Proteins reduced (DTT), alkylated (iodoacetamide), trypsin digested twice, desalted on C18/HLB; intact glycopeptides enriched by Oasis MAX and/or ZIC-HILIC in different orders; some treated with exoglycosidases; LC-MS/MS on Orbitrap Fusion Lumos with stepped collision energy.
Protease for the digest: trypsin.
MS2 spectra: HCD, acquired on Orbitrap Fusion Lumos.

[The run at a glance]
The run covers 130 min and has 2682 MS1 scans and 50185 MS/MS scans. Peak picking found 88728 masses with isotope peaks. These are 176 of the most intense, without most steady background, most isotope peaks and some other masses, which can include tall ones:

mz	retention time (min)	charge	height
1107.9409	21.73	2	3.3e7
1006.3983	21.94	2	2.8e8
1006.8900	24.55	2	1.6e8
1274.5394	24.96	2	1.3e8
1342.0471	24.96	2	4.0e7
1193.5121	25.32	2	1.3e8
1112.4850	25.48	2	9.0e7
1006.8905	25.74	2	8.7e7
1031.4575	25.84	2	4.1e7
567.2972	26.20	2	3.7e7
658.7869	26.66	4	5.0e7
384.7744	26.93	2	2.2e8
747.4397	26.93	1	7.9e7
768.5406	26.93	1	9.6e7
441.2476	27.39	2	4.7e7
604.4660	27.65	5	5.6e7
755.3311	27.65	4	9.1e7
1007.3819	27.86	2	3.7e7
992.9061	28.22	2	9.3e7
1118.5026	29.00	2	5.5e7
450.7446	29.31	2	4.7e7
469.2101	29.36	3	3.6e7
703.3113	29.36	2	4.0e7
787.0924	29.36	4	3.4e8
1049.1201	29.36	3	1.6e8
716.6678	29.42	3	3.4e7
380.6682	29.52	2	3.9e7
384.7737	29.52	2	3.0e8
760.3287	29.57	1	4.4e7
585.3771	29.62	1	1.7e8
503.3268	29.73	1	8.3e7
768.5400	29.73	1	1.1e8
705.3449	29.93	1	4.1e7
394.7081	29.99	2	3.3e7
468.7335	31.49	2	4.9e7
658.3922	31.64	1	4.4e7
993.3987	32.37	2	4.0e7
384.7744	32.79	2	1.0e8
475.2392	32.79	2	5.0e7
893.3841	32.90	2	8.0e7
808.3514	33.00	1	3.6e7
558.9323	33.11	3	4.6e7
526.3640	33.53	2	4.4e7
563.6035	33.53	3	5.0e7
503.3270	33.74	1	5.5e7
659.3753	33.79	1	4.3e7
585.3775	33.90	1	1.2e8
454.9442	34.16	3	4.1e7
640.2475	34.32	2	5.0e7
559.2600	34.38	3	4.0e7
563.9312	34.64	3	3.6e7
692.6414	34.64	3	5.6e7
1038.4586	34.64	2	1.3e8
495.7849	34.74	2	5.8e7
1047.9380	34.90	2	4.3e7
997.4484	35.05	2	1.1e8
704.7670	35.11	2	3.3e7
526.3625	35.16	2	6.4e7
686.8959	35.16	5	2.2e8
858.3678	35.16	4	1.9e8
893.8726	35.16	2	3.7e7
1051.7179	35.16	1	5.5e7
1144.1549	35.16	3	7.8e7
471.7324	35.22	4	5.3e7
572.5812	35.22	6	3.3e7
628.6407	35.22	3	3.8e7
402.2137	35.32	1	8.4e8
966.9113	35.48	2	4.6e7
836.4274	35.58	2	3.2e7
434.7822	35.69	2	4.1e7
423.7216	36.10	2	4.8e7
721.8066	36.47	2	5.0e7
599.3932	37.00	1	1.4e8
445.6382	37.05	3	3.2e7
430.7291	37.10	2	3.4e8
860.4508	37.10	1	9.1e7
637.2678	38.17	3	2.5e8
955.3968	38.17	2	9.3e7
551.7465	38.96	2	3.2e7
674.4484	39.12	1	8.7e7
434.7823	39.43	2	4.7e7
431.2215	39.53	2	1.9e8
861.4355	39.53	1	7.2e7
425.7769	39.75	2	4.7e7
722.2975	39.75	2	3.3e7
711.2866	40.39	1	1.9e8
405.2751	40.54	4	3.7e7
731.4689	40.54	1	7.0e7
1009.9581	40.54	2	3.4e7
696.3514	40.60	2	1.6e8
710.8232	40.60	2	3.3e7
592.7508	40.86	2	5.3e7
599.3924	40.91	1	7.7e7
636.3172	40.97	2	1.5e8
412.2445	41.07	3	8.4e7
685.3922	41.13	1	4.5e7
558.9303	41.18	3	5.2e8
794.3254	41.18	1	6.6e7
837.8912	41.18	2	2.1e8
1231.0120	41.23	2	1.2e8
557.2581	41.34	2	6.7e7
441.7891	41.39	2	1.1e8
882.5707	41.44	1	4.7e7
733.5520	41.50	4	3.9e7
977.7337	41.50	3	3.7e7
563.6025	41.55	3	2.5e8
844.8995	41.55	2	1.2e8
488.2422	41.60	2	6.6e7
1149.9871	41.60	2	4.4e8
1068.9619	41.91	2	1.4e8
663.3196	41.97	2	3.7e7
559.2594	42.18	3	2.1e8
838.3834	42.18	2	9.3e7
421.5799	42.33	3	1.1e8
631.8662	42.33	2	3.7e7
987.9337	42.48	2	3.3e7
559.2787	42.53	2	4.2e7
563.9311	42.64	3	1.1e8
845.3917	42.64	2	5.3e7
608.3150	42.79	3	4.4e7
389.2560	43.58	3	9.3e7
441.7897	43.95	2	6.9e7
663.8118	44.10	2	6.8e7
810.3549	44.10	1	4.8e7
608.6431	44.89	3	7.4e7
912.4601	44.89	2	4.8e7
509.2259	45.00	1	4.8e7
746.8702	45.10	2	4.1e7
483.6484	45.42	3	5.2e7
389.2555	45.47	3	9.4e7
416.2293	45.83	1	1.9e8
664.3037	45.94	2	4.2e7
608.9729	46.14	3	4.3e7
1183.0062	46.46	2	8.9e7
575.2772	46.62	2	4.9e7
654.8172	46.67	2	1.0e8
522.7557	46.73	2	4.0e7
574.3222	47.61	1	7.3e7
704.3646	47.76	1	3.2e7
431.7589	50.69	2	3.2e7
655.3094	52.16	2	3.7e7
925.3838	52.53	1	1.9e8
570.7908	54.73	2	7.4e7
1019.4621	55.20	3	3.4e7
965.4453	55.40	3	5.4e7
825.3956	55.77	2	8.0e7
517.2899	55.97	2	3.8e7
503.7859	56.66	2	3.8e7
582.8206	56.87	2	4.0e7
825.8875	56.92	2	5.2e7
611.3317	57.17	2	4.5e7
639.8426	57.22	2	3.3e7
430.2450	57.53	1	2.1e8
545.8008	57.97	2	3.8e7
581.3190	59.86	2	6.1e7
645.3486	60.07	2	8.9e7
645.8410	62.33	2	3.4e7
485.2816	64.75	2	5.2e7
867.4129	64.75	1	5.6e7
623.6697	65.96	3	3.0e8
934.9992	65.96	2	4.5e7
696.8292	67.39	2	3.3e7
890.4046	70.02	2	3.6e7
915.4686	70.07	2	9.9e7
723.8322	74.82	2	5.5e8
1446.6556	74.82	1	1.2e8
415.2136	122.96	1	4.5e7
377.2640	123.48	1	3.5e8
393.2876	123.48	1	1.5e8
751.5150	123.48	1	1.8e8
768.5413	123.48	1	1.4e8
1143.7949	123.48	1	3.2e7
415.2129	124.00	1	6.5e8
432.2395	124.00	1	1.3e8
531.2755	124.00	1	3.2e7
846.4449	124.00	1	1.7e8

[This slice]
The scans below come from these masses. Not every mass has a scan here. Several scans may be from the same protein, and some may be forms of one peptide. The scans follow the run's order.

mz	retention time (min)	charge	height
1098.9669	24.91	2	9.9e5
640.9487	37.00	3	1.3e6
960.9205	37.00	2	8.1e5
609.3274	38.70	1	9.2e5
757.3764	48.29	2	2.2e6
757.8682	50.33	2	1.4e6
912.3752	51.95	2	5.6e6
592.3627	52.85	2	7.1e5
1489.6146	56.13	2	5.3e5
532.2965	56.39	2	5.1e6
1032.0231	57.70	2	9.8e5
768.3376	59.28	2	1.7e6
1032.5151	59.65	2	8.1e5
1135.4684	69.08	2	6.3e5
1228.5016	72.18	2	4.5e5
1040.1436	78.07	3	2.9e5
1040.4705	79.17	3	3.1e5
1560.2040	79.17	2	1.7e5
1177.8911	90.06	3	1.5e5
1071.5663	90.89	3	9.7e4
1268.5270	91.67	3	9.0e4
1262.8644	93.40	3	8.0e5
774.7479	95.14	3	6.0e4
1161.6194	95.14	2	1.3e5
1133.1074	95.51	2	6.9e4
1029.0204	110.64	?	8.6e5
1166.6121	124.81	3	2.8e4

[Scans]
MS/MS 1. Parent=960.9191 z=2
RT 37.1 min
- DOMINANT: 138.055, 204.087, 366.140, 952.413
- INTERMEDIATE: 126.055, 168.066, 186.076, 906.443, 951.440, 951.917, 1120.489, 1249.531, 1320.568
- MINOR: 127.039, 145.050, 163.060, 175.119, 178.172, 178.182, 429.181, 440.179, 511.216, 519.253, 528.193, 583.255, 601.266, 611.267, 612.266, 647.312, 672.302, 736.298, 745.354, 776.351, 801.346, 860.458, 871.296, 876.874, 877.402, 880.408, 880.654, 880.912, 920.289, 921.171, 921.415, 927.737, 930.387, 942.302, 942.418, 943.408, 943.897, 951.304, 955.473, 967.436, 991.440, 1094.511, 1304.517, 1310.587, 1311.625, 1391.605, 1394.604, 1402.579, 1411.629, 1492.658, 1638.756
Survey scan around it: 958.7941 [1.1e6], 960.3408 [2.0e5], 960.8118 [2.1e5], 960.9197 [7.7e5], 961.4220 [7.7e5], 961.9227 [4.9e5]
Matched peaks: 175.119 y1, 519.253 y4, 647.312 y5, 776.351 y6, 877.402 y7, 991.440 y8, 1120.489 y9, 1249.531 y10, 1320.568 y11, 1391.605 y12, 1492.658 y13, 876.874 y15(2+), 429.181 b4, 601.266 b6, 672.302 b7, 801.346 b8, 930.387 b9, 1402.579 b13, 583.255 b6-H2O, 951.917 parent-H2O(2+), 952.413 parent-H2O(2+) iso1
Call: PAMETAAEENTEQSQER
Est. probability: 99%
Source protein: Neuronal membrane glycoprotein M6-b (Gpm6b, P35803)

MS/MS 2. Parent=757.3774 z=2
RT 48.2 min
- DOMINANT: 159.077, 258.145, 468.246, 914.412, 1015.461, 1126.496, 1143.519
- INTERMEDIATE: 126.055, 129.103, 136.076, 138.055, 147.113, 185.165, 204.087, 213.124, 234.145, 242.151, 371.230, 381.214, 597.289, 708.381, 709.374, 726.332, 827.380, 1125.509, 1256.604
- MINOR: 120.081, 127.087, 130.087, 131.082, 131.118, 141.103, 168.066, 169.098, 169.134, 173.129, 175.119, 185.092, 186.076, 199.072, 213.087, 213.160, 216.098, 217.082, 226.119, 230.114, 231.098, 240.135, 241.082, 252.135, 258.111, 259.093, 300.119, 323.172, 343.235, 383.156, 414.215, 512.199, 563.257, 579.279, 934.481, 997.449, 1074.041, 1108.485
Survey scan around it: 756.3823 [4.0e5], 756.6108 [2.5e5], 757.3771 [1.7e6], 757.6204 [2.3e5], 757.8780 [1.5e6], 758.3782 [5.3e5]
Matched peaks: 147.113 y1, 234.145 y2, 381.214 y3, 468.246 y4, 597.289 y5, 726.332 y6, 827.380 y7, 914.412 y8, 1015.461 y9, 1143.519 y10, 1256.604 y11, 159.077 b2, 258.145 b3, 371.230 b4, 129.103 y1-H2O, 130.087 y1-NH3, 579.279 y5-H2O, 997.449 y9-H2O, 1125.509 y10-H2O, 1126.496 y10-NH3, 563.257 y10-H2O(2+), 240.135 b3-H2O, 131.082 a2, 343.235 a4, 185.165 internal VI-CO, 199.072 internal Q[Deamidated]S-H2O, 213.087 internal TE-H2O, 213.160 internal VI, 217.082 internal Q[Deamidated]S, 230.114 internal QT, 231.098 internal TE, 241.082 internal EQ[Deamidated]-H2O, 242.151 internal IQ, 259.093 internal EQ[Deamidated], 120.081 imm. F
Call: TGVIQTSTEQ[Deamidated]SFSK
Est. probability: 99%
Source protein: Microtubule-associated protein 2 (Map2, P20357)

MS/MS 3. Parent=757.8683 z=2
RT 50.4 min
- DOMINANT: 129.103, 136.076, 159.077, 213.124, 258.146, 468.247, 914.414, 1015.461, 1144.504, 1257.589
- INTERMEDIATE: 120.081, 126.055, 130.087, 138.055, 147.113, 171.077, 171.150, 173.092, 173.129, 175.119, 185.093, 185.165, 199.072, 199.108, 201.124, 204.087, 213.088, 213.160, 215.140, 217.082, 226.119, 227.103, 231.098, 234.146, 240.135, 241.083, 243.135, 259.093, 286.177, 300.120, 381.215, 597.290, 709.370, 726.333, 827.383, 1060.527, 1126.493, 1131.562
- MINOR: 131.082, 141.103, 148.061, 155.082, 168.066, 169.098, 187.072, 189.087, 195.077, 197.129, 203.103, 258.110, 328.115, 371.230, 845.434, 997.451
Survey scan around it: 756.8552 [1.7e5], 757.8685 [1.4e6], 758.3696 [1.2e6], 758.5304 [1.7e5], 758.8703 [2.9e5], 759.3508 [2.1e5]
Compared with scan 2, this peptide measures about 0.98 Da heavier. Shared peaks include that scan's y2, y3, y4, y5, y6, y7, y8 and y9. Shifted by that mass: that scan's y10 to 1144.504, y11 to 1257.589.
Matched peaks: 147.113 y1, 234.146 y2, 381.215 y3, 468.247 y4, 597.290 y5, 726.333 y6, 827.383 y7, 914.414 y8, 1015.461 y9, 1144.504 y10, 1257.589 y11, 159.077 b2, 258.146 b3, 371.230 b4, 129.103 y1-H2O, 130.087 y1-NH3, 997.451 y9-H2O, 1126.493 y10-H2O, 240.135 b3-H2O, 131.082 a2, 171.077 internal TS-H2O, 185.165 internal VI-CO, 189.087 internal TS, 199.072 internal Q[Deamidated]S-H2O, 203.103 internal Q[Deamidated]T-CO, 213.088 internal Q[Deamidated]T-H2O, 213.160 internal VI, 215.140 internal IQ[Deamidated]-CO, 217.082 internal Q[Deamidated]S, 231.098 internal Q[Deamidated]T, 241.083 internal EQ[Deamidated]-H2O, 243.135 internal IQ[Deamidated], 259.093 internal EQ[Deamidated], 120.081 imm. F
Call: TGVIQ[Deamidated]TSTEQ[Deamidated]SFSK
Est. probability: 99%
Source protein: Microtubule-associated protein 2 (Map2, P20357)

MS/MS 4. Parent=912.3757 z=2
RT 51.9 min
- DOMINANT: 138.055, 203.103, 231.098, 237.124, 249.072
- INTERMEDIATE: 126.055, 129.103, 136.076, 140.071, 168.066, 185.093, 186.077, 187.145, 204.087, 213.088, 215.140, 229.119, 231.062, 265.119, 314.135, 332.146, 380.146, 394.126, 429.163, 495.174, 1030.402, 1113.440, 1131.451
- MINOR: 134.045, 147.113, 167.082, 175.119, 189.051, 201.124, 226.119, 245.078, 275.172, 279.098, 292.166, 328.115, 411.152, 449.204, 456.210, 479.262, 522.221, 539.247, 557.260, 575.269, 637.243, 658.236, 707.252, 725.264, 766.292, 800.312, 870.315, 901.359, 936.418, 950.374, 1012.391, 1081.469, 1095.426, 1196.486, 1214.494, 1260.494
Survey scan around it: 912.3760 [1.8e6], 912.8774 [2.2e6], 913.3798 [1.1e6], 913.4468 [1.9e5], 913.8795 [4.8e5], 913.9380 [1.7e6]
Matched peaks: 134.045 y1, 249.072 y2, 936.418 y8, 231.098 b2, 332.146 b3, 725.264 b6, 1131.451 b9, 1260.494 b10, 231.062 y2-H2O, 1081.469 y9-H2O, 213.088 b2-H2O, 314.135 b3-H2O, 707.252 b6-H2O, 870.315 b7-H2O, 1113.440 b9-H2O, 203.103 a2, 187.145 internal TI-CO, 201.124 internal ID-CO, 215.140 internal TI, 229.119 internal ID, 237.124 internal TY-CO, 245.078 internal DE, 265.119 internal TY, 279.098 internal YD, 292.166 internal YK, 380.146 internal TYD, 394.126 internal YDD, 495.174 internal TYDD, 522.221 internal DDYK, 136.076 imm. Y
Call: TETYDDYKDETTIDD
Est. probability: 99%
Source protein: Microtubule-associated protein 2 (Map2, P20357)

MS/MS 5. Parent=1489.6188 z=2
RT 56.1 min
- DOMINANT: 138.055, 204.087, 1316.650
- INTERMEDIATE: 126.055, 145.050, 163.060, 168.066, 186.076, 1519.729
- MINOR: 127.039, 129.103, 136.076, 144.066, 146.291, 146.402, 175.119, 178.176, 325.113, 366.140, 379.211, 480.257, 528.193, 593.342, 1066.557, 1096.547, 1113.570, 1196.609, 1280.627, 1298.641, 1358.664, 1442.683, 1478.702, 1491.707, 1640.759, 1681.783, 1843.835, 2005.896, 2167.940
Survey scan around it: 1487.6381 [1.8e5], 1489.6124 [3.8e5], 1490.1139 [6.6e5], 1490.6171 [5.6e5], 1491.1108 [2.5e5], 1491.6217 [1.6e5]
Matched peaks: 175.119 y1, 379.211 y3, 480.257 y4, 593.342 y5, 138.055 ox HexNAc fragment, 144.066 ox HexNAc fragment, 168.066 ox HexNAc-2H2O, 186.076 ox HexNAc-H2O, 204.087 ox HexNAc, 366.140 ox HexHexNAc, 528.193 ox Hex2HexNAc, 1113.570 Y0, 1316.650 Y1, 1519.729 Y2, 1681.783 Y3, 1843.835 Y4, 2005.896 Y5, 136.076 imm. Y
Call: YSGVNLTGFR with an N-glycan of about 1865 Da, composition not settled
Est. probability: 90%
Source protein: Glutamate receptor ionotropic, kainate 3 (Grik3, B1AS29)

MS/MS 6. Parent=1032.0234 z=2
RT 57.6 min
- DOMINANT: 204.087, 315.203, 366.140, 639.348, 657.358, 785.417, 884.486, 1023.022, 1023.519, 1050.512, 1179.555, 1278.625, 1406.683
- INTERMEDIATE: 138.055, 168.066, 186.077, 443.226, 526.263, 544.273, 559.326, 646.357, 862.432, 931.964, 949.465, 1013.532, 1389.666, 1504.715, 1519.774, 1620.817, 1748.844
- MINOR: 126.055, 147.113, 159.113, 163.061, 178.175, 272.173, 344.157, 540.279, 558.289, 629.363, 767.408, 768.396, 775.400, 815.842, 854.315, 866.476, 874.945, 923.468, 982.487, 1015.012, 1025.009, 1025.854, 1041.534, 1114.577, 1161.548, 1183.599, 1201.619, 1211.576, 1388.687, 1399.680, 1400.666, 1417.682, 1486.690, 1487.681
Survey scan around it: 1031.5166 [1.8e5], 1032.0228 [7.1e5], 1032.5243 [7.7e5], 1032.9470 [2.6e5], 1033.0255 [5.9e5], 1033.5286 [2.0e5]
Matched peaks: 147.113 y1, 315.203 y3, 559.326 y5, 646.357 y6, 775.400 y7, 862.432 y8, 949.465 y9, 1050.512 y10, 1179.555 y11, 1278.625 y12, 1406.683 y13, 1519.774 y14, 1620.817 y15, 874.945 y16(2+), 931.964 y18(2+), 982.487 y19(2+), 443.226 b5, 544.273 b6, 657.358 b7, 785.417 b8, 884.486 b9, 1013.532 b10, 1114.577 b11, 1201.619 b12, 1417.682 b14, 1504.715 b15, 1748.844 b17, 1161.548 y11-H2O, 1389.666 y13-NH3, 526.263 b6-H2O, 639.348 b7-H2O, 767.408 b8-H2O, 768.396 b8-NH3, 866.476 b9-H2O, 1183.599 b12-H2O, 1399.680 b14-H2O, 1400.666 b14-NH3, 1487.681 b15-NH3, 629.363 a7, 1023.022 parent-H2O(2+), 344.157 internal TGGQ, 1023.519 parent-H2O(2+) iso1
Call: VTGGQTIQVETSSESPFPAK
Est. probability: 99%
Source protein: Microtubule-associated protein 2 (Map2, P20357)

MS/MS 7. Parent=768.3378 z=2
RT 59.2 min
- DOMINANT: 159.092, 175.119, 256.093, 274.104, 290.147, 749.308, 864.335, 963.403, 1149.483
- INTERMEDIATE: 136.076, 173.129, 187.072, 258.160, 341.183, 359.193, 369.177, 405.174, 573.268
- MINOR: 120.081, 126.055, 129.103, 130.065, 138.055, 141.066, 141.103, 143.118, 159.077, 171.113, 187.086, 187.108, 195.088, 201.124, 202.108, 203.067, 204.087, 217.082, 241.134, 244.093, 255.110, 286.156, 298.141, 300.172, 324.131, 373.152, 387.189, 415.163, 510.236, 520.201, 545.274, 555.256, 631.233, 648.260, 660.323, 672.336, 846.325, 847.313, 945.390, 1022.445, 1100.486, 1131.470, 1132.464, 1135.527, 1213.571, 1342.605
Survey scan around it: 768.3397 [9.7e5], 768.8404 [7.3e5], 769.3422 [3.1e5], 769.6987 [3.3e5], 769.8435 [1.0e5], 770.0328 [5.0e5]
Matched peaks: 175.119 y1, 290.147 y2, 405.174 y3, 520.201 y4, 648.260 y5, 749.308 y6, 864.335 y7, 963.403 y8, 1149.483 y9, 187.072 b2, 274.104 b3, 387.189 b4, 573.268 b5, 672.336 b6, 631.233 y5-NH3, 846.325 y7-H2O, 847.313 y7-NH3, 945.390 y8-H2O, 1131.470 y9-H2O, 1132.464 y9-NH3, 256.093 b3-H2O, 369.177 b4-H2O, 555.256 b5-H2O, 159.077 a2, 359.193 a4, 545.274 a5, 173.129 internal SL-CO, 201.124 internal SL, 203.067 internal DS, 217.082 internal DT, 244.093 internal QD, 258.160 internal WV-CO, 286.156 internal WV, 300.172 internal LW, 159.092 imm. W
Call: ADSLWVDTQDDDR
Est. probability: 99%
Source protein: Microtubule-associated protein 2 (Map2, P20357)

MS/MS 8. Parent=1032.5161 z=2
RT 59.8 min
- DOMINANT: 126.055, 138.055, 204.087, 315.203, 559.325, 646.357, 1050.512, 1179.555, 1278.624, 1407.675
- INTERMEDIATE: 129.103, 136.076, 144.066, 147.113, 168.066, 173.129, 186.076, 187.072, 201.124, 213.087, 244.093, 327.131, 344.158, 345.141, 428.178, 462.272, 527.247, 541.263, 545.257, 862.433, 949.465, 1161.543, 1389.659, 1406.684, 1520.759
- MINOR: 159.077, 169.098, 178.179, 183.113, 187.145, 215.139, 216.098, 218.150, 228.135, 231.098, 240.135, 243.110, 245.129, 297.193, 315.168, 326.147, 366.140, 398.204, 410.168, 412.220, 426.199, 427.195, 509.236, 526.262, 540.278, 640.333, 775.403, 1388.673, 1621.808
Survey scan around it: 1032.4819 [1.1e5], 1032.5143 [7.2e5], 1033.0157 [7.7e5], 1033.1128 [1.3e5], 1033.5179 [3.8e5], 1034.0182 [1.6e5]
Matched peaks: 147.113 y1, 218.150 y2, 315.203 y3, 462.272 y4, 559.325 y5, 646.357 y6, 775.403 y7, 862.433 y8, 949.465 y9, 1050.512 y10, 1179.555 y11, 1278.624 y12, 1406.684 y13, 201.124 b2, 315.168 b4, 545.257 b6, 129.103 y1-H2O, 297.193 y3-H2O, 1161.543 y11-H2O, 1388.673 y13-H2O, 1389.659 y13-NH3, 183.113 b2-H2O, 240.135 b3-H2O, 426.199 b5-H2O, 527.247 b6-H2O, 640.333 b7-H2O, 173.129 a2, 159.077 internal TG, 169.098 internal PA, 187.072 internal GQ[Deamidated], 187.145 internal TI-CO, 213.087 internal Q[Deamidated]T-H2O, 215.139 internal TI, 216.098 internal TGG, 228.135 internal QV, 231.098 internal Q[Deamidated]T, 244.093 internal GGQ[Deamidated], 245.129 internal PF, 345.141 internal TGGQ[Deamidated]
Call: VTGGQ[Deamidated]TIQVETSSESPFPAK
Est. probability: 45%
Alternative assignments: VTGGQTIQ[Deamidated]VETSSESPFPAK 10%
Localization is not certain.
Source protein: Microtubule-associated protein 2 (Map2, P20357), if the peptide is right

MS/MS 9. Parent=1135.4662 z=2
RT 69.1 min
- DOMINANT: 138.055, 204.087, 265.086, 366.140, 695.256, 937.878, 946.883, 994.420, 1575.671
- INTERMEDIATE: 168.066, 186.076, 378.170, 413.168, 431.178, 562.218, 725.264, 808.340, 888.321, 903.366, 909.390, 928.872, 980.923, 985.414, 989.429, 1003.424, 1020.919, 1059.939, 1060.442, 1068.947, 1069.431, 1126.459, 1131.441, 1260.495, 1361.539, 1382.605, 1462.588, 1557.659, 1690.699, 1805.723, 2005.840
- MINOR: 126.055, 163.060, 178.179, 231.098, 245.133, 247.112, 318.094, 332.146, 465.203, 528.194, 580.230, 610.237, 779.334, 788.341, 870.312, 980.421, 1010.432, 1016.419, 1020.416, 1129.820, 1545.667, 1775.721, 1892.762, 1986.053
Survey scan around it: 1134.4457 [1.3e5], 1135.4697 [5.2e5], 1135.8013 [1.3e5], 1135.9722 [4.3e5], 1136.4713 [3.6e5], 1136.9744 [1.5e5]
Relative to scan 4, this peptide measures about 446.18 Da heavier. Shared peaks include that scan's b2, b3, b6, b9 and b10. Shifted by that mass: that scan's y1 to 580.230 (y5 here), y2 to 695.256 (y6 here), y8 to 1382.605 (y12 here).
Matched peaks: 265.086 y2, 378.170 y3, 465.203 y4, 580.230 y5, 695.256 y6, 808.340 y7, 909.390 y8, 1010.432 y9, 1382.605 y12, 1545.667 y13, 1775.721 y15, 1020.416 y17(2+), 231.098 b2, 332.146 b3, 610.237 b5, 725.264 b6, 888.321 b7, 1016.419 b8, 1131.441 b9, 1260.495 b10, 1361.539 b11, 1462.588 b12, 1575.671 b13, 788.341 b13(2+), 1690.699 b14, 1805.723 b15, 903.366 b15(2+), 1892.762 b16, 946.883 b16(2+), 2005.840 b17, 1003.424 b17(2+), 1068.947 b18(2+), 562.218 y5-H2O, 870.312 b7-H2O, 1557.659 b13-H2O, 779.334 b13-H2O(2+), 937.878 b16-H2O(2+), 994.420 b17-H2O(2+), 1059.939 b18-H2O(2+), 1126.459 parent-H2O(2+), 245.133 internal IM, 318.094 internal DDS, 431.178 internal IDDS, 1020.919 y17(2+) iso1, 1060.442 b18-H2O(2+) iso1
Call: TETYDDYKDETTIDDSIMD
Est. probability: 99%
Source protein: Microtubule-associated protein 2 (Map2, P20357)

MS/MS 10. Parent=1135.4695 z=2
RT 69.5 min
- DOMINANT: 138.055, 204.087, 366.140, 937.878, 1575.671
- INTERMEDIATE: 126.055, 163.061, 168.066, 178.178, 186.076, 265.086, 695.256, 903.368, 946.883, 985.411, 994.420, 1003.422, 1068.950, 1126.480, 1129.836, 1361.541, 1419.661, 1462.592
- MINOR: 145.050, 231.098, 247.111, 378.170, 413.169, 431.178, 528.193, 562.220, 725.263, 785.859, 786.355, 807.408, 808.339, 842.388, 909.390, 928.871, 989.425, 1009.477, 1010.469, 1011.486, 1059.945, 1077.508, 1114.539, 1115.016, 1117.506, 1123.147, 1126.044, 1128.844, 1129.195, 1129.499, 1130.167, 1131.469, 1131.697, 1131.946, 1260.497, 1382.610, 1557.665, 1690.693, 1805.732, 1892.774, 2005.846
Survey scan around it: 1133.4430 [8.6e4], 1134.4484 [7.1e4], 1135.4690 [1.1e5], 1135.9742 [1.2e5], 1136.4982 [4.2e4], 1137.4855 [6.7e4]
Same precursor as scan 9 and at about the same time. The peaks in common include scan 9's b17(2+), b18(2+), y2, y3, y6, y7, y8 and y12.
Matched peaks: 265.086 y2, 378.170 y3, 695.256 y6, 808.339 y7, 909.390 y8, 1382.610 y12, 231.098 b2, 725.263 b6, 1260.497 b10, 1361.541 b11, 1462.592 b12, 1575.671 b13, 1690.693 b14, 1805.732 b15, 903.368 b15(2+), 1892.774 b16, 946.883 b16(2+), 2005.846 b17, 1003.422 b17(2+), 1068.950 b18(2+), 562.220 y5-H2O, 1557.665 b13-H2O, 937.878 b16-H2O(2+), 994.420 b17-H2O(2+), 1059.945 b18-H2O(2+), 431.178 internal IDDS
Call: TETYDDYKDETTIDDSIMD
Est. probability: 99%
Source protein: Microtubule-associated protein 2 (Map2, P20357)

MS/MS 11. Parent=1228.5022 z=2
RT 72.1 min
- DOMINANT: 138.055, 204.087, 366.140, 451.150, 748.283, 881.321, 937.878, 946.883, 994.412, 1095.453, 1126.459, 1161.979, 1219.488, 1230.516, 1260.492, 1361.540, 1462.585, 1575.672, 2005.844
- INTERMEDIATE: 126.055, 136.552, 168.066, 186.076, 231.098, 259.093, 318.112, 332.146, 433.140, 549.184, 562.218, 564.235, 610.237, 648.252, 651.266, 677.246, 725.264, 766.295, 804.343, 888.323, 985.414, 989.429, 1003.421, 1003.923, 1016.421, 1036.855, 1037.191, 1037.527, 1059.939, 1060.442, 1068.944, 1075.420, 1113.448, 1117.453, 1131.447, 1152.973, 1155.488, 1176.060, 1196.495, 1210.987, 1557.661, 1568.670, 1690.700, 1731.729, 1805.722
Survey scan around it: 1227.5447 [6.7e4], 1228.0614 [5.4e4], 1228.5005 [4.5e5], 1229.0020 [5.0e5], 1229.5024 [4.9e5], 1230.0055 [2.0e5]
Against scan 10, this peptide measures about 186.07 Da heavier. The peaks in common include scan 10's b12, b13, b14, b15, b16(2+), b17, b17(2+) and b18(2+). Moved by the same mass: that scan's y2 to 451.150 (y4 here), y3 to 564.235 (y5 here), y6 to 881.321 (y8 here), y7 to 994.412 (y9 here), y8 to 1095.453 (y10 here).
Matched peaks: 451.150 y4, 564.235 y5, 651.266 y6, 766.295 y7, 881.321 y8, 994.412 y9, 1095.453 y10, 1196.495 y11, 1568.670 y14, 1731.729 y15, 1113.448 y19(2+), 231.098 b2, 332.146 b3, 610.237 b5, 725.264 b6, 888.323 b7, 1016.421 b8, 1131.447 b9, 1260.492 b10, 1361.540 b11, 1462.585 b12, 1575.672 b13, 1690.700 b14, 1805.722 b15, 946.883 b16(2+), 2005.844 b17, 1003.421 b17(2+), 1068.944 b18(2+), 1126.459 b19(2+), 1161.979 b20(2+), 433.140 y4-H2O, 748.283 y7-H2O, 1557.661 b13-H2O, 937.878 b16-H2O(2+), 1059.939 b18-H2O(2+), 1117.453 b19-H2O(2+), 1152.973 b20-H2O(2+), 1219.488 parent-H2O(2+), 318.112 internal MDA, 1003.923 b17(2+) iso1, 1060.442 b18-H2O(2+) iso1
Call: TETYDDYKDETTIDDSIMDAD
Est. probability: 99%
Source protein: Microtubule-associated protein 2 (Map2, P20357)

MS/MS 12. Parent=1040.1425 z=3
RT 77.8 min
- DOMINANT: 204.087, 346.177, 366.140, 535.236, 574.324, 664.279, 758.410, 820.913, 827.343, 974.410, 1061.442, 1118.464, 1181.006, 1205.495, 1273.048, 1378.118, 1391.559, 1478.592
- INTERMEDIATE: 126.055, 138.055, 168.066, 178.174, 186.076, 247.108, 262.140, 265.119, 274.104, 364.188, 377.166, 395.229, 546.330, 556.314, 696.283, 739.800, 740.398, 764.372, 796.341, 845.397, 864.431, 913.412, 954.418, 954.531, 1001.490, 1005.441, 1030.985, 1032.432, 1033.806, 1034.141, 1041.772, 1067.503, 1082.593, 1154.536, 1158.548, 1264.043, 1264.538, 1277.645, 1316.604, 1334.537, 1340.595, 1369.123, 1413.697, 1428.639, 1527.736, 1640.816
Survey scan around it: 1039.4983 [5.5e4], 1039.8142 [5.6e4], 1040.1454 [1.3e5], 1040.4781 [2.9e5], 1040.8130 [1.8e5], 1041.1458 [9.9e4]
Matched peaks: 262.140 y2, 377.166 y3, 535.236 y5, 664.279 y6, 827.343 y7, 974.410 y8, 1061.442 y9, 1118.464 y10, 1205.495 y11, 1334.537 y12, 1391.559 y13, 696.283 y13(2+), 1478.592 y14, 739.800 y14(2+), 796.341 y15(2+), 1181.006 y22(2+), 1273.048 y24(2+), 1378.118 y26(2+), 265.119 b2, 364.188 b3, 574.324 b5, 758.410 b7, 954.531 b9, 1082.593 b10, 1413.697 b13, 1527.736 b14, 1640.816 b15, 1264.043 y24-H2O(2+), 1264.538 y24-NH3(2+), 247.108 b2-H2O, 346.177 b3-H2O, 556.314 b5-H2O, 740.398 b7-H2O, 546.330 a5, 1034.141 parent-H2O(3+), 274.104 internal SGE, 395.229 internal PLPS
Call: YTVPLPSPVQDSENLSGESGSFYEGTDDK
Est. probability: 99%
Source protein: Microtubule-associated protein 2 (Map2, P20357)

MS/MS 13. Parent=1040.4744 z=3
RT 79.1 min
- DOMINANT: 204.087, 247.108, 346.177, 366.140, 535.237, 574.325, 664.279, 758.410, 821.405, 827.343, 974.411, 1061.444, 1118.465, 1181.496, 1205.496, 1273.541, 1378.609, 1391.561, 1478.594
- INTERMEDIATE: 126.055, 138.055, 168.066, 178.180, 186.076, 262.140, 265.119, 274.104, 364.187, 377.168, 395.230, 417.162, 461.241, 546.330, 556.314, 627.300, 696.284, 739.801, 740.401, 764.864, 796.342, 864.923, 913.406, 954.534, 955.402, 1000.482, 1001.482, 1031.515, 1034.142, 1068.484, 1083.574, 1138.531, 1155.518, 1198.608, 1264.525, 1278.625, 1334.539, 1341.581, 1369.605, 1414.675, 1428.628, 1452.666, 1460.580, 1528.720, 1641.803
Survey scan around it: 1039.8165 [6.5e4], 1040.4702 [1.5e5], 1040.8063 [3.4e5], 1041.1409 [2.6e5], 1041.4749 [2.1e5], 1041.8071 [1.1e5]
Against scan 12, this peptide measures about 1.00 Da heavier. Shared peaks include scan 12's y10, y11, y12, y13, y13(2+), y14, y14(2+) and y15(2+). Moved by the same mass, divided by the ion's charge: scan 12's b10 to 1083.574, b13 to 1414.675, b14 to 1528.720, b15 to 1641.803, y22(2+) to 1181.496.
Matched peaks: 262.140 y2, 377.168 y3, 535.237 y5, 664.279 y6, 827.343 y7, 974.411 y8, 1061.444 y9, 1118.465 y10, 1205.496 y11, 1334.539 y12, 1391.561 y13, 696.284 y13(2+), 1478.594 y14, 739.801 y14(2+), 796.342 y15(2+), 1181.496 y22(2+), 1273.541 y24(2+), 1378.609 y26(2+), 265.119 b2, 364.187 b3, 461.241 b4, 574.325 b5, 758.410 b7, 954.534 b9, 1083.574 b10, 1198.608 b11, 1414.675 b13, 1528.720 b14, 1641.803 b15, 1460.580 y14-H2O, 1264.525 y24-H2O(2+), 1369.605 y26-H2O(2+), 247.108 b2-H2O, 346.177 b3-H2O, 556.314 b5-H2O, 740.401 b7-H2O, 546.330 a5, 274.104 internal SGE, 395.230 internal PLPS
Call: YTVPLPSPVQ[Deamidated]DSENLSGESGSFYEGTDDK
Est. probability: 98%
Source protein: Microtubule-associated protein 2 (Map2, P20357)

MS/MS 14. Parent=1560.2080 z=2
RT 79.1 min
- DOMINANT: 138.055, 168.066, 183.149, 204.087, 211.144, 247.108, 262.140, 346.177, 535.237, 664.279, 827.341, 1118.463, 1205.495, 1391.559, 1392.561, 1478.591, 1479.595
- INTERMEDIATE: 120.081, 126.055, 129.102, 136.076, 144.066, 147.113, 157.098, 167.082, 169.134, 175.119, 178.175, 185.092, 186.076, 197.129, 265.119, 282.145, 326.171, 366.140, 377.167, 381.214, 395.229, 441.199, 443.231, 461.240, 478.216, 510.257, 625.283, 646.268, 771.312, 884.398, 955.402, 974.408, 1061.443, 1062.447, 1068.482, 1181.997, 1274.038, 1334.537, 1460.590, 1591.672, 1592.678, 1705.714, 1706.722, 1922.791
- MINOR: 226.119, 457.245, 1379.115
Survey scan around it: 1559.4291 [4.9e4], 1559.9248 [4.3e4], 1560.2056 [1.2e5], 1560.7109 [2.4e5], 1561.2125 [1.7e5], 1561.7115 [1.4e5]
Matched peaks: 147.113 y1, 262.140 y2, 377.167 y3, 478.216 y4, 535.237 y5, 664.279 y6, 827.341 y7, 974.408 y8, 1061.443 y9, 1118.463 y10, 1205.495 y11, 1334.537 y12, 1391.559 y13, 1478.591 y14, 1591.672 y15, 1705.714 y16, 265.119 b2, 461.240 b4, 129.102 y1-H2O, 646.268 y6-H2O, 1460.590 y14-H2O, 247.108 b2-H2O, 346.177 b3-H2O, 443.231 b4-H2O, 157.098 internal PS-CO, 167.082 internal PS-H2O, 169.134 internal VP-CO, 183.149 internal PL-CO, 185.092 internal PS, 197.129 internal VP, 211.144 internal PL, 282.145 internal PSP, 326.171 internal PVQ[Deamidated], 381.214 internal PSPV, 395.229 internal PLPS, 441.199 internal PVQ[Deamidated]D, 510.257 internal PSPVQ[Deamidated], 625.283 internal PSPVQ[Deamidated]D, 120.081 imm. F, 136.076 imm. Y, 1062.447 y9 iso1, 1392.561 y13 iso1, 1479.595 y14 iso1, 1592.678 y15 iso1, 1706.722 y16 iso1
Call: YTVPLPSPVQ[Deamidated]DSENLSGESGSFYEGTDDK
Est. probability: 35%
Alternative assignments: YTVPLPSPVQDSEN[Deamidated]LSGESGSFYEGTDDK 30%; YTVPLPSPVQDSENLSGESGSFYEGTDDK at M+1 25%
Source protein: Microtubule-associated protein 2 (Map2, P20357)

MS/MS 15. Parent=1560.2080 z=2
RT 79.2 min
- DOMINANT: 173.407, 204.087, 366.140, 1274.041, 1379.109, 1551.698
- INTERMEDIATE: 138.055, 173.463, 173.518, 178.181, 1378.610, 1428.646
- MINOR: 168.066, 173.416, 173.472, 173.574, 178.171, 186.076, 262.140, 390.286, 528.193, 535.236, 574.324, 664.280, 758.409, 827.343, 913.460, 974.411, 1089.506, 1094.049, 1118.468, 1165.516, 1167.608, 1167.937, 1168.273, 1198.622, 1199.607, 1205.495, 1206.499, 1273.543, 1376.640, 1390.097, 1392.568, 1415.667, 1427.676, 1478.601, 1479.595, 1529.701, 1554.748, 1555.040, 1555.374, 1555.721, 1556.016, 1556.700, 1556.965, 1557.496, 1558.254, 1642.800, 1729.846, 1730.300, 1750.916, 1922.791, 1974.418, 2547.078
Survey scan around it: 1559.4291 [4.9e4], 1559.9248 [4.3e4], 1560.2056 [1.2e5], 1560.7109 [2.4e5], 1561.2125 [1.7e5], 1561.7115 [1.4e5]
Same neutral mass as scan 13, in a different charge state and at about the same time. A modification may sit on another residue here, which would move the fragments between the two sites. Shared peaks include scan 13's y6, y7, y8, y10, y11, y14, y24(2+) and y26(2+).
Matched peaks: 262.140 y2, 535.236 y5, 664.280 y6, 827.343 y7, 974.411 y8, 1118.468 y10, 1205.495 y11, 1478.601 y14, 1922.791 y18, 1273.543 y24(2+), 1378.610 y26(2+), 574.324 b5, 758.409 b7, 1551.698 parent-NH3(2+), 1206.499 y11 iso1, 1479.595 y14 iso1
Call: YTVPLPSPVQDSEN[Deamidated]LSGESGSFYEGTDDK
Est. probability: 55%
Alternative assignments: YTVPLPSPVQ[Deamidated]DSENLSGESGSFYEGTDDK 10%
Localization is not certain.
Source protein: Microtubule-associated protein 2 (Map2, P20357), if the peptide is right

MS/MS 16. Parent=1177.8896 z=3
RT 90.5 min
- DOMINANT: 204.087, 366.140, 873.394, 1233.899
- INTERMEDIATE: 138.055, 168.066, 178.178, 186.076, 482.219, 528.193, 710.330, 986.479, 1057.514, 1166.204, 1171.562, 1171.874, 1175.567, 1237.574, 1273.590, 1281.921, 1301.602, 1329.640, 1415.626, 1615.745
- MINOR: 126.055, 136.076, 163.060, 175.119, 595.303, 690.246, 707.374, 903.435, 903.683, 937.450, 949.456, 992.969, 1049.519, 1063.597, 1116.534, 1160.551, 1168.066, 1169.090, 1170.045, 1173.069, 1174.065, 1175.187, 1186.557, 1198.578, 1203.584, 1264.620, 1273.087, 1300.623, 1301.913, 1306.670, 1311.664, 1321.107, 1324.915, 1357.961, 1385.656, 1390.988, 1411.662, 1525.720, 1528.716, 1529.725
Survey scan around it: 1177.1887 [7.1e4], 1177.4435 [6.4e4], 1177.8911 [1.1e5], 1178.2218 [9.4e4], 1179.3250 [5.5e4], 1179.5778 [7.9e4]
Matched peaks: 1385.656 y11, 873.394 y15(2+), 1198.578 b11, 1057.514 y9-H2O, 136.076 imm. Y
Call: YTVPLPSPVQ[Deamidated]DSEN[Deamidated]LSGESGSFYEGTDDKVRR
Est. probability: 35%
Alternative assignments: YTVPLPSPVQ[Deamidated]DSENLSGESGSFYEGTDDKVRR at M+1 5%
Deamidation and a 13C precursor both add about 1 Da.
Source protein: Microtubule-associated protein 2 (Map2, P20357), if the peptide is right

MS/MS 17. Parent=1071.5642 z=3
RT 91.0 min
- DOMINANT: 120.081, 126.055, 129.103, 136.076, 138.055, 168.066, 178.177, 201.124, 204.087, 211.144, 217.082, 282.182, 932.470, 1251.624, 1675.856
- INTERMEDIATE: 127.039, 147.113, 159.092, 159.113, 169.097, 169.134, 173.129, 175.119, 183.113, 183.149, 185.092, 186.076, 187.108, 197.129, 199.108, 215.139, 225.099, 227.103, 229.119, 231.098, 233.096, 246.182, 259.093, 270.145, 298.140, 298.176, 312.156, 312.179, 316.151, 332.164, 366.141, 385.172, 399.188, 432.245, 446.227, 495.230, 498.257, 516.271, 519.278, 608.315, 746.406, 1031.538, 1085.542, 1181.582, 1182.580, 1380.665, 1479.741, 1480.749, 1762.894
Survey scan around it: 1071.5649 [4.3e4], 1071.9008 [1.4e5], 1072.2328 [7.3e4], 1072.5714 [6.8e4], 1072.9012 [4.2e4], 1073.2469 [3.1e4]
Matched peaks: 147.113 y1, 246.182 y2, 432.245 y4, 519.278 y5, 746.406 y7, 932.470 y9, 1031.538 y10, 1251.624 y12, 1380.665 y13, 1479.741 y14, 1675.856 y16, 1762.894 y17, 1085.542 y21(2+), 187.108 b2, 516.271 b5, 129.103 y1-H2O, 169.097 b2-H2O, 282.182 b3-H2O, 498.257 b5-H2O, 159.113 a2, 298.140 internal SEV-H2O, 316.151 internal SEV, 136.076 imm. Y, 1480.749 y14 iso1
Call: VSISEVTTLLGNVHSPVVEGYVGENISGEVK
Est. probability: 99%
Source protein: Microtubule-associated protein 2 (Map2, P20357)

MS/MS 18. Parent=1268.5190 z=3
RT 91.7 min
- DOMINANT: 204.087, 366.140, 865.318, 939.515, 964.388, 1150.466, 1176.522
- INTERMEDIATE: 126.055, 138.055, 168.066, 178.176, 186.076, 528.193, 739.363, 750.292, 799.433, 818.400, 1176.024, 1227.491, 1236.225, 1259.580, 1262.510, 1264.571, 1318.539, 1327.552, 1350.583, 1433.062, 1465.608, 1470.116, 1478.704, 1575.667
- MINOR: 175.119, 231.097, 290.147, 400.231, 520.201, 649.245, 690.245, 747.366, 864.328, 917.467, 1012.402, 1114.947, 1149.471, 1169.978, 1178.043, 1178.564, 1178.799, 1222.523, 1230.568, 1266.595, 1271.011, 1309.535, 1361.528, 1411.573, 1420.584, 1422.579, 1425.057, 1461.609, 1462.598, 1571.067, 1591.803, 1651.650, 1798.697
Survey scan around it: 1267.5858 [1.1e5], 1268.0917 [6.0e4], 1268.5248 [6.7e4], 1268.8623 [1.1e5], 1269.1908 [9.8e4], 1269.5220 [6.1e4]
Relative to scan 11, the neutral mass is about 1347.55 Da heavier. Recurring here: that scan's b2, b11, b12 and b13. Moved by the same mass: scan 11's y4 to 1798.697 (y15 here).
Matched peaks: 175.119 y1, 290.147 y2, 520.201 y4, 649.245 y5, 750.292 y6, 865.318 y7, 964.388 y8, 1150.466 y9, 1350.583 y11, 1465.608 y12, 1798.697 y15, 1114.947 y19(2+), 231.097 b2, 1361.528 b11, 1462.598 b12, 1575.667 b13, 1169.978 b20(2+), 1227.491 b21(2+), 1271.011 b22(2+), 1327.552 b23(2+), 1420.584 b24(2+), 1470.116 b25(2+), 1318.539 b23-H2O(2+), 1411.573 b24-H2O(2+), 1461.609 b25-NH3(2+), 1262.510 parent-H2O(3+)
Call: TETYDDYKDETTIDDSIM[Oxidation]DADSLWVDTQ[Deamidated]DDDR
Est. probability: 98%
Source protein: Microtubule-associated protein 2 (Map2, P20357)

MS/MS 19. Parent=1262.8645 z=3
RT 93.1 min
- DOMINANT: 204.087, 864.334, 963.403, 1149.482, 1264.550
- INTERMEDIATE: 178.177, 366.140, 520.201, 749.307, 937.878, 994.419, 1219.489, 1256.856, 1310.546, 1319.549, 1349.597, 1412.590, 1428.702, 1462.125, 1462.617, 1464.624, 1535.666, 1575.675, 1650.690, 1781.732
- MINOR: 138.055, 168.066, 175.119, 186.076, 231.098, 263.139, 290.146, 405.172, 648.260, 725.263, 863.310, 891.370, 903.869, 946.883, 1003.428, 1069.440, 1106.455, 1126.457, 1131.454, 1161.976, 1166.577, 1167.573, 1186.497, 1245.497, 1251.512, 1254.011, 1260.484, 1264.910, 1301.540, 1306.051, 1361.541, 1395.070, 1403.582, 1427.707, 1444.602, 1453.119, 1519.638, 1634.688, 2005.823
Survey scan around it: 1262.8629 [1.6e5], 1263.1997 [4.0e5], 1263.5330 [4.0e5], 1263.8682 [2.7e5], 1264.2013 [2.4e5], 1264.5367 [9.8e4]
Relative to scan 11, the neutral mass is about 1330.58 Da heavier. Shared peaks include that scan's b9, b10, b11, b13, b16(2+), b17(2+), b19(2+) and b20(2+). Shifted by that mass: that scan's y4 to 1781.732 (y15 here).
Matched peaks: 175.119 y1, 290.146 y2, 405.172 y3, 520.201 y4, 648.260 y5, 749.307 y6, 864.334 y7, 963.403 y8, 1149.482 y9, 1349.597 y11, 1464.624 y12, 1535.666 y13, 1650.690 y14, 1781.732 y15, 891.370 y15(2+), 1106.455 y19(2+), 231.098 b2, 725.263 b6, 1131.454 b9, 1260.484 b10, 1361.541 b11, 1575.675 b13, 946.883 b16(2+), 1003.428 b17(2+), 1126.457 b19(2+), 1161.976 b20(2+), 1219.489 b21(2+), 1319.549 b23(2+), 1412.590 b24(2+), 1462.125 b25(2+), 1519.638 b26(2+), 937.878 b16-H2O(2+), 994.419 b17-H2O(2+), 1254.011 b22-H2O(2+), 1310.546 b23-H2O(2+), 1403.582 b24-H2O(2+), 1453.119 b25-H2O(2+), 1256.856 parent-H2O(3+), 1462.617 b25(2+) iso1
Call: TETYDDYKDETTIDDSIMDADSLWVDTQDDDR
Est. probability: 99%
Source protein: Microtubule-associated protein 2 (Map2, P20357)

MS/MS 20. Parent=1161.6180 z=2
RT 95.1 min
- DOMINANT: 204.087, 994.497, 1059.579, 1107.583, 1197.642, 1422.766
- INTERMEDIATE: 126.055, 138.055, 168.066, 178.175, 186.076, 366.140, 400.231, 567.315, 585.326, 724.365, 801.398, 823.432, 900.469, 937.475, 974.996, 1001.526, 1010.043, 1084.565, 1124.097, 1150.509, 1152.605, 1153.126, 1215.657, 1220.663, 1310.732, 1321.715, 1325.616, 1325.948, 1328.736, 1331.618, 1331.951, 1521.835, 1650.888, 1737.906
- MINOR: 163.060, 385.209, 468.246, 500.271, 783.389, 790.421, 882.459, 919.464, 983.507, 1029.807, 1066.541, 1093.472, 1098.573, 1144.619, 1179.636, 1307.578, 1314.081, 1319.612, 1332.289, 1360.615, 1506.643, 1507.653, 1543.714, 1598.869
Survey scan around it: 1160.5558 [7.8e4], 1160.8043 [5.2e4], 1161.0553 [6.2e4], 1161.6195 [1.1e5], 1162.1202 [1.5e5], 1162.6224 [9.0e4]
Matched peaks: 500.271 y5, 724.365 y7, 823.432 y8, 937.475 y9, 994.497 y10, 1107.583 y11, 1220.663 y12, 1321.715 y13, 1422.766 y14, 1521.835 y15, 1650.888 y16, 1737.906 y17, 385.209 b4, 585.326 b6, 801.398 b8, 900.469 b9, 1001.526 b10, 1215.657 b12, 1328.736 b13, 1598.869 b16, 1010.043 b20(2+), 1059.579 b21(2+), 1124.097 b22(2+), 919.464 y9-H2O, 567.315 b6-H2O, 783.389 b8-H2O, 882.459 b9-H2O, 983.507 b10-H2O, 1084.565 b11-H2O, 1197.642 b12-H2O, 1310.732 b13-H2O, 1152.605 parent-H2O(2+)
Call: VADVSISEVTTLLGNVHSPVVEG
Est. probability: 99%
Source protein: Microtubule-associated protein 2 (Map2, P20357)

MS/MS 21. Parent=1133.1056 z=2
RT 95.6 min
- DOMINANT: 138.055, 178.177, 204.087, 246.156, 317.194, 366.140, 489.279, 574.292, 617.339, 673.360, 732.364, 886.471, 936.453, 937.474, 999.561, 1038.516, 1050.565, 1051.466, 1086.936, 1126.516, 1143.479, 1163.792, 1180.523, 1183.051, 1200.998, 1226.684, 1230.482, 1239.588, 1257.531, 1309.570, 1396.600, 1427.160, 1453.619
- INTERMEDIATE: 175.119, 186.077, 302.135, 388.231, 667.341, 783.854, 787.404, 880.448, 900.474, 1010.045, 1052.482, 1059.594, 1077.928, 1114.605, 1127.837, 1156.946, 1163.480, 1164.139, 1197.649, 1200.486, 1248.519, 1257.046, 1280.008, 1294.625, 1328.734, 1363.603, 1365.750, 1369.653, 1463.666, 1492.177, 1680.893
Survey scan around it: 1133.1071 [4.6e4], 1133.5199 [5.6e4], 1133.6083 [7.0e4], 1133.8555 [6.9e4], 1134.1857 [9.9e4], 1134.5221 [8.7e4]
Against scan 20, this peptide measures about 57.02 Da lighter. Recurring here: that scan's b9, b13, b20(2+) and b21(2+). Moved by the same mass: that scan's y7 to 667.341 (y6 here), y9 to 880.448 (y8 here), y10 to 937.474 (y9 here), y11 to 1050.565 (y10 here), y14 to 1365.750 (y13 here).
Matched peaks: 667.341 y6, 880.448 y8, 937.474 y9, 1050.565 y10, 1365.750 y13, 1680.893 y16, 900.474 b9, 1328.734 b13, 1010.045 b20(2+), 1059.594 b21(2+), 1197.649 b12-H2O
Call: VADVSISEVTTLLGNVHSPVVE
Est. probability: 90%
Source protein: Microtubule-associated protein 2 (Map2, P20357)

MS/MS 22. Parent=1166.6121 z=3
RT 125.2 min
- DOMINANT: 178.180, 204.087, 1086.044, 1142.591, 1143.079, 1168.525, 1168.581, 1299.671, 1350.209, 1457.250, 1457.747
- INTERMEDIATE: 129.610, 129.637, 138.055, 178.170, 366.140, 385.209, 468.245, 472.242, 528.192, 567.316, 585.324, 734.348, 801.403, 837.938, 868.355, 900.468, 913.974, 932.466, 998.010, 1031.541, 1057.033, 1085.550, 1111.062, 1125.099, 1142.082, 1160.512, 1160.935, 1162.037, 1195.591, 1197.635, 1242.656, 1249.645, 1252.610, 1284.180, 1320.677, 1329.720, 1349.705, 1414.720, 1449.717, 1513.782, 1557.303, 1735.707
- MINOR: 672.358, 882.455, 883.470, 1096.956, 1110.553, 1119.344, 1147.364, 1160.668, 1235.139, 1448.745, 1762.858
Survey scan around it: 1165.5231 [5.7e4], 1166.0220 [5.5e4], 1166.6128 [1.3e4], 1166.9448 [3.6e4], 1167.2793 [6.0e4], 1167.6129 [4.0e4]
Against scan 17, this peptide measures about 285.14 Da heavier. The peaks in common include scan 17's y9, y10, y17 and y21(2+). Shifted by that mass: that scan's b2 to 472.242 (b5 here), b5 to 801.403 (b8 here).
Matched peaks: 932.466 y9, 1031.541 y10, 1762.858 y17, 1057.033 y20(2+), 1085.550 y21(2+), 1142.082 y22(2+), 1299.671 y25(2+), 1457.250 y28(2+), 1513.782 y29(2+), 1557.303 y30(2+), 385.209 b4, 472.242 b5, 585.324 b6, 672.358 b7, 801.403 b8, 900.468 b9, 1448.745 y28-NH3(2+), 567.316 b6-H2O, 882.455 b9-H2O, 1197.635 b12-H2O, 1160.935 parent-NH3(3+), 1086.044 y21(2+) iso1, 1142.591 y22(2+) iso1, 1457.747 y28(2+) iso1
Call: VADVSISEVTTLLGNVHSPVVEGYVGENISGEVK
Est. probability: 90%
Source protein: Microtubule-associated protein 2 (Map2, P20357)

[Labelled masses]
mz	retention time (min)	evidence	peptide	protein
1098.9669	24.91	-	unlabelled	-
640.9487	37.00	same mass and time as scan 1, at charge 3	PAMETAAEENTEQSQER	Gpm6b
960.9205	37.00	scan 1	PAMETAAEENTEQSQER	Gpm6b
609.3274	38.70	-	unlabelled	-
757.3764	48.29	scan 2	TGVIQTSTEQ[Deamidated]SFSK	Map2
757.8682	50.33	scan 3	TGVIQ[Deamidated]TSTEQ[Deamidated]SFSK	Map2
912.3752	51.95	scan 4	TETYDDYKDETTIDD	Map2
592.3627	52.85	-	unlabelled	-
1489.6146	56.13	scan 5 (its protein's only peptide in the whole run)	YSGVNLTGFR, glycosylated (about 1865 Da of glycan, composition uncertain)	Grik3 (rests on one peptide)
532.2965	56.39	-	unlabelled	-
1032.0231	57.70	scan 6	VTGGQTIQVETSSESPFPAK	Map2
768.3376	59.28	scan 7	ADSLWVDTQDDDR	Map2
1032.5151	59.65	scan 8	VTGGQ[Deamidated]TIQVETSSESPFPAK (only a guess)	Map2, if the peptide is right
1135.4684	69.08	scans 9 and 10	TETYDDYKDETTIDDSIMD	Map2
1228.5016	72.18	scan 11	TETYDDYKDETTIDDSIMDAD	Map2
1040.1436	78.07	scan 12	YTVPLPSPVQDSENLSGESGSFYEGTDDK	Map2
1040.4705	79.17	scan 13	YTVPLPSPVQ[Deamidated]DSENLSGESGSFYEGTDDK	Map2
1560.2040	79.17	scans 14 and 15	YTVPLPSPVQDSEN[Deamidated]LSGESGSFYEGTDDK (uncertain)	Map2, if the peptide is right
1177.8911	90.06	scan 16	YTVPLPSPVQ[Deamidated]DSEN[Deamidated]LSGESGSFYEGTDDKVRR (only a guess)	Map2, if the peptide is right
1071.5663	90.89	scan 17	VSISEVTTLLGNVHSPVVEGYVGENISGEVK	Map2
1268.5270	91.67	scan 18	TETYDDYKDETTIDDSIM[Oxidation]DADSLWVDTQ[Deamidated]DDDR	Map2
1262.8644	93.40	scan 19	TETYDDYKDETTIDDSIMDADSLWVDTQDDDR	Map2
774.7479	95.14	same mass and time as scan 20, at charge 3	VADVSISEVTTLLGNVHSPVVEG	Map2
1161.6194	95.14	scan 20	VADVSISEVTTLLGNVHSPVVEG	Map2
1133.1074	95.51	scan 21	VADVSISEVTTLLGNVHSPVVE	Map2
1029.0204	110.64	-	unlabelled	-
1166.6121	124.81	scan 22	VADVSISEVTTLLGNVHSPVVEGYVGENISGEVK	Map2

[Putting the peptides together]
- Scans 2, 3, 4, 6, 7, 9, 10, 11, 12, 13, 14, 17, 18, 19, 20, 21 and 22: 12 peptides of Microtubule-associated protein 2 (Map2, P20357). These scans cover residues 378-411, 466-479, 776-795, 877-905 and 1371-1402 of its 1828 residues. Scans 8, 15 and 16 may belong here too.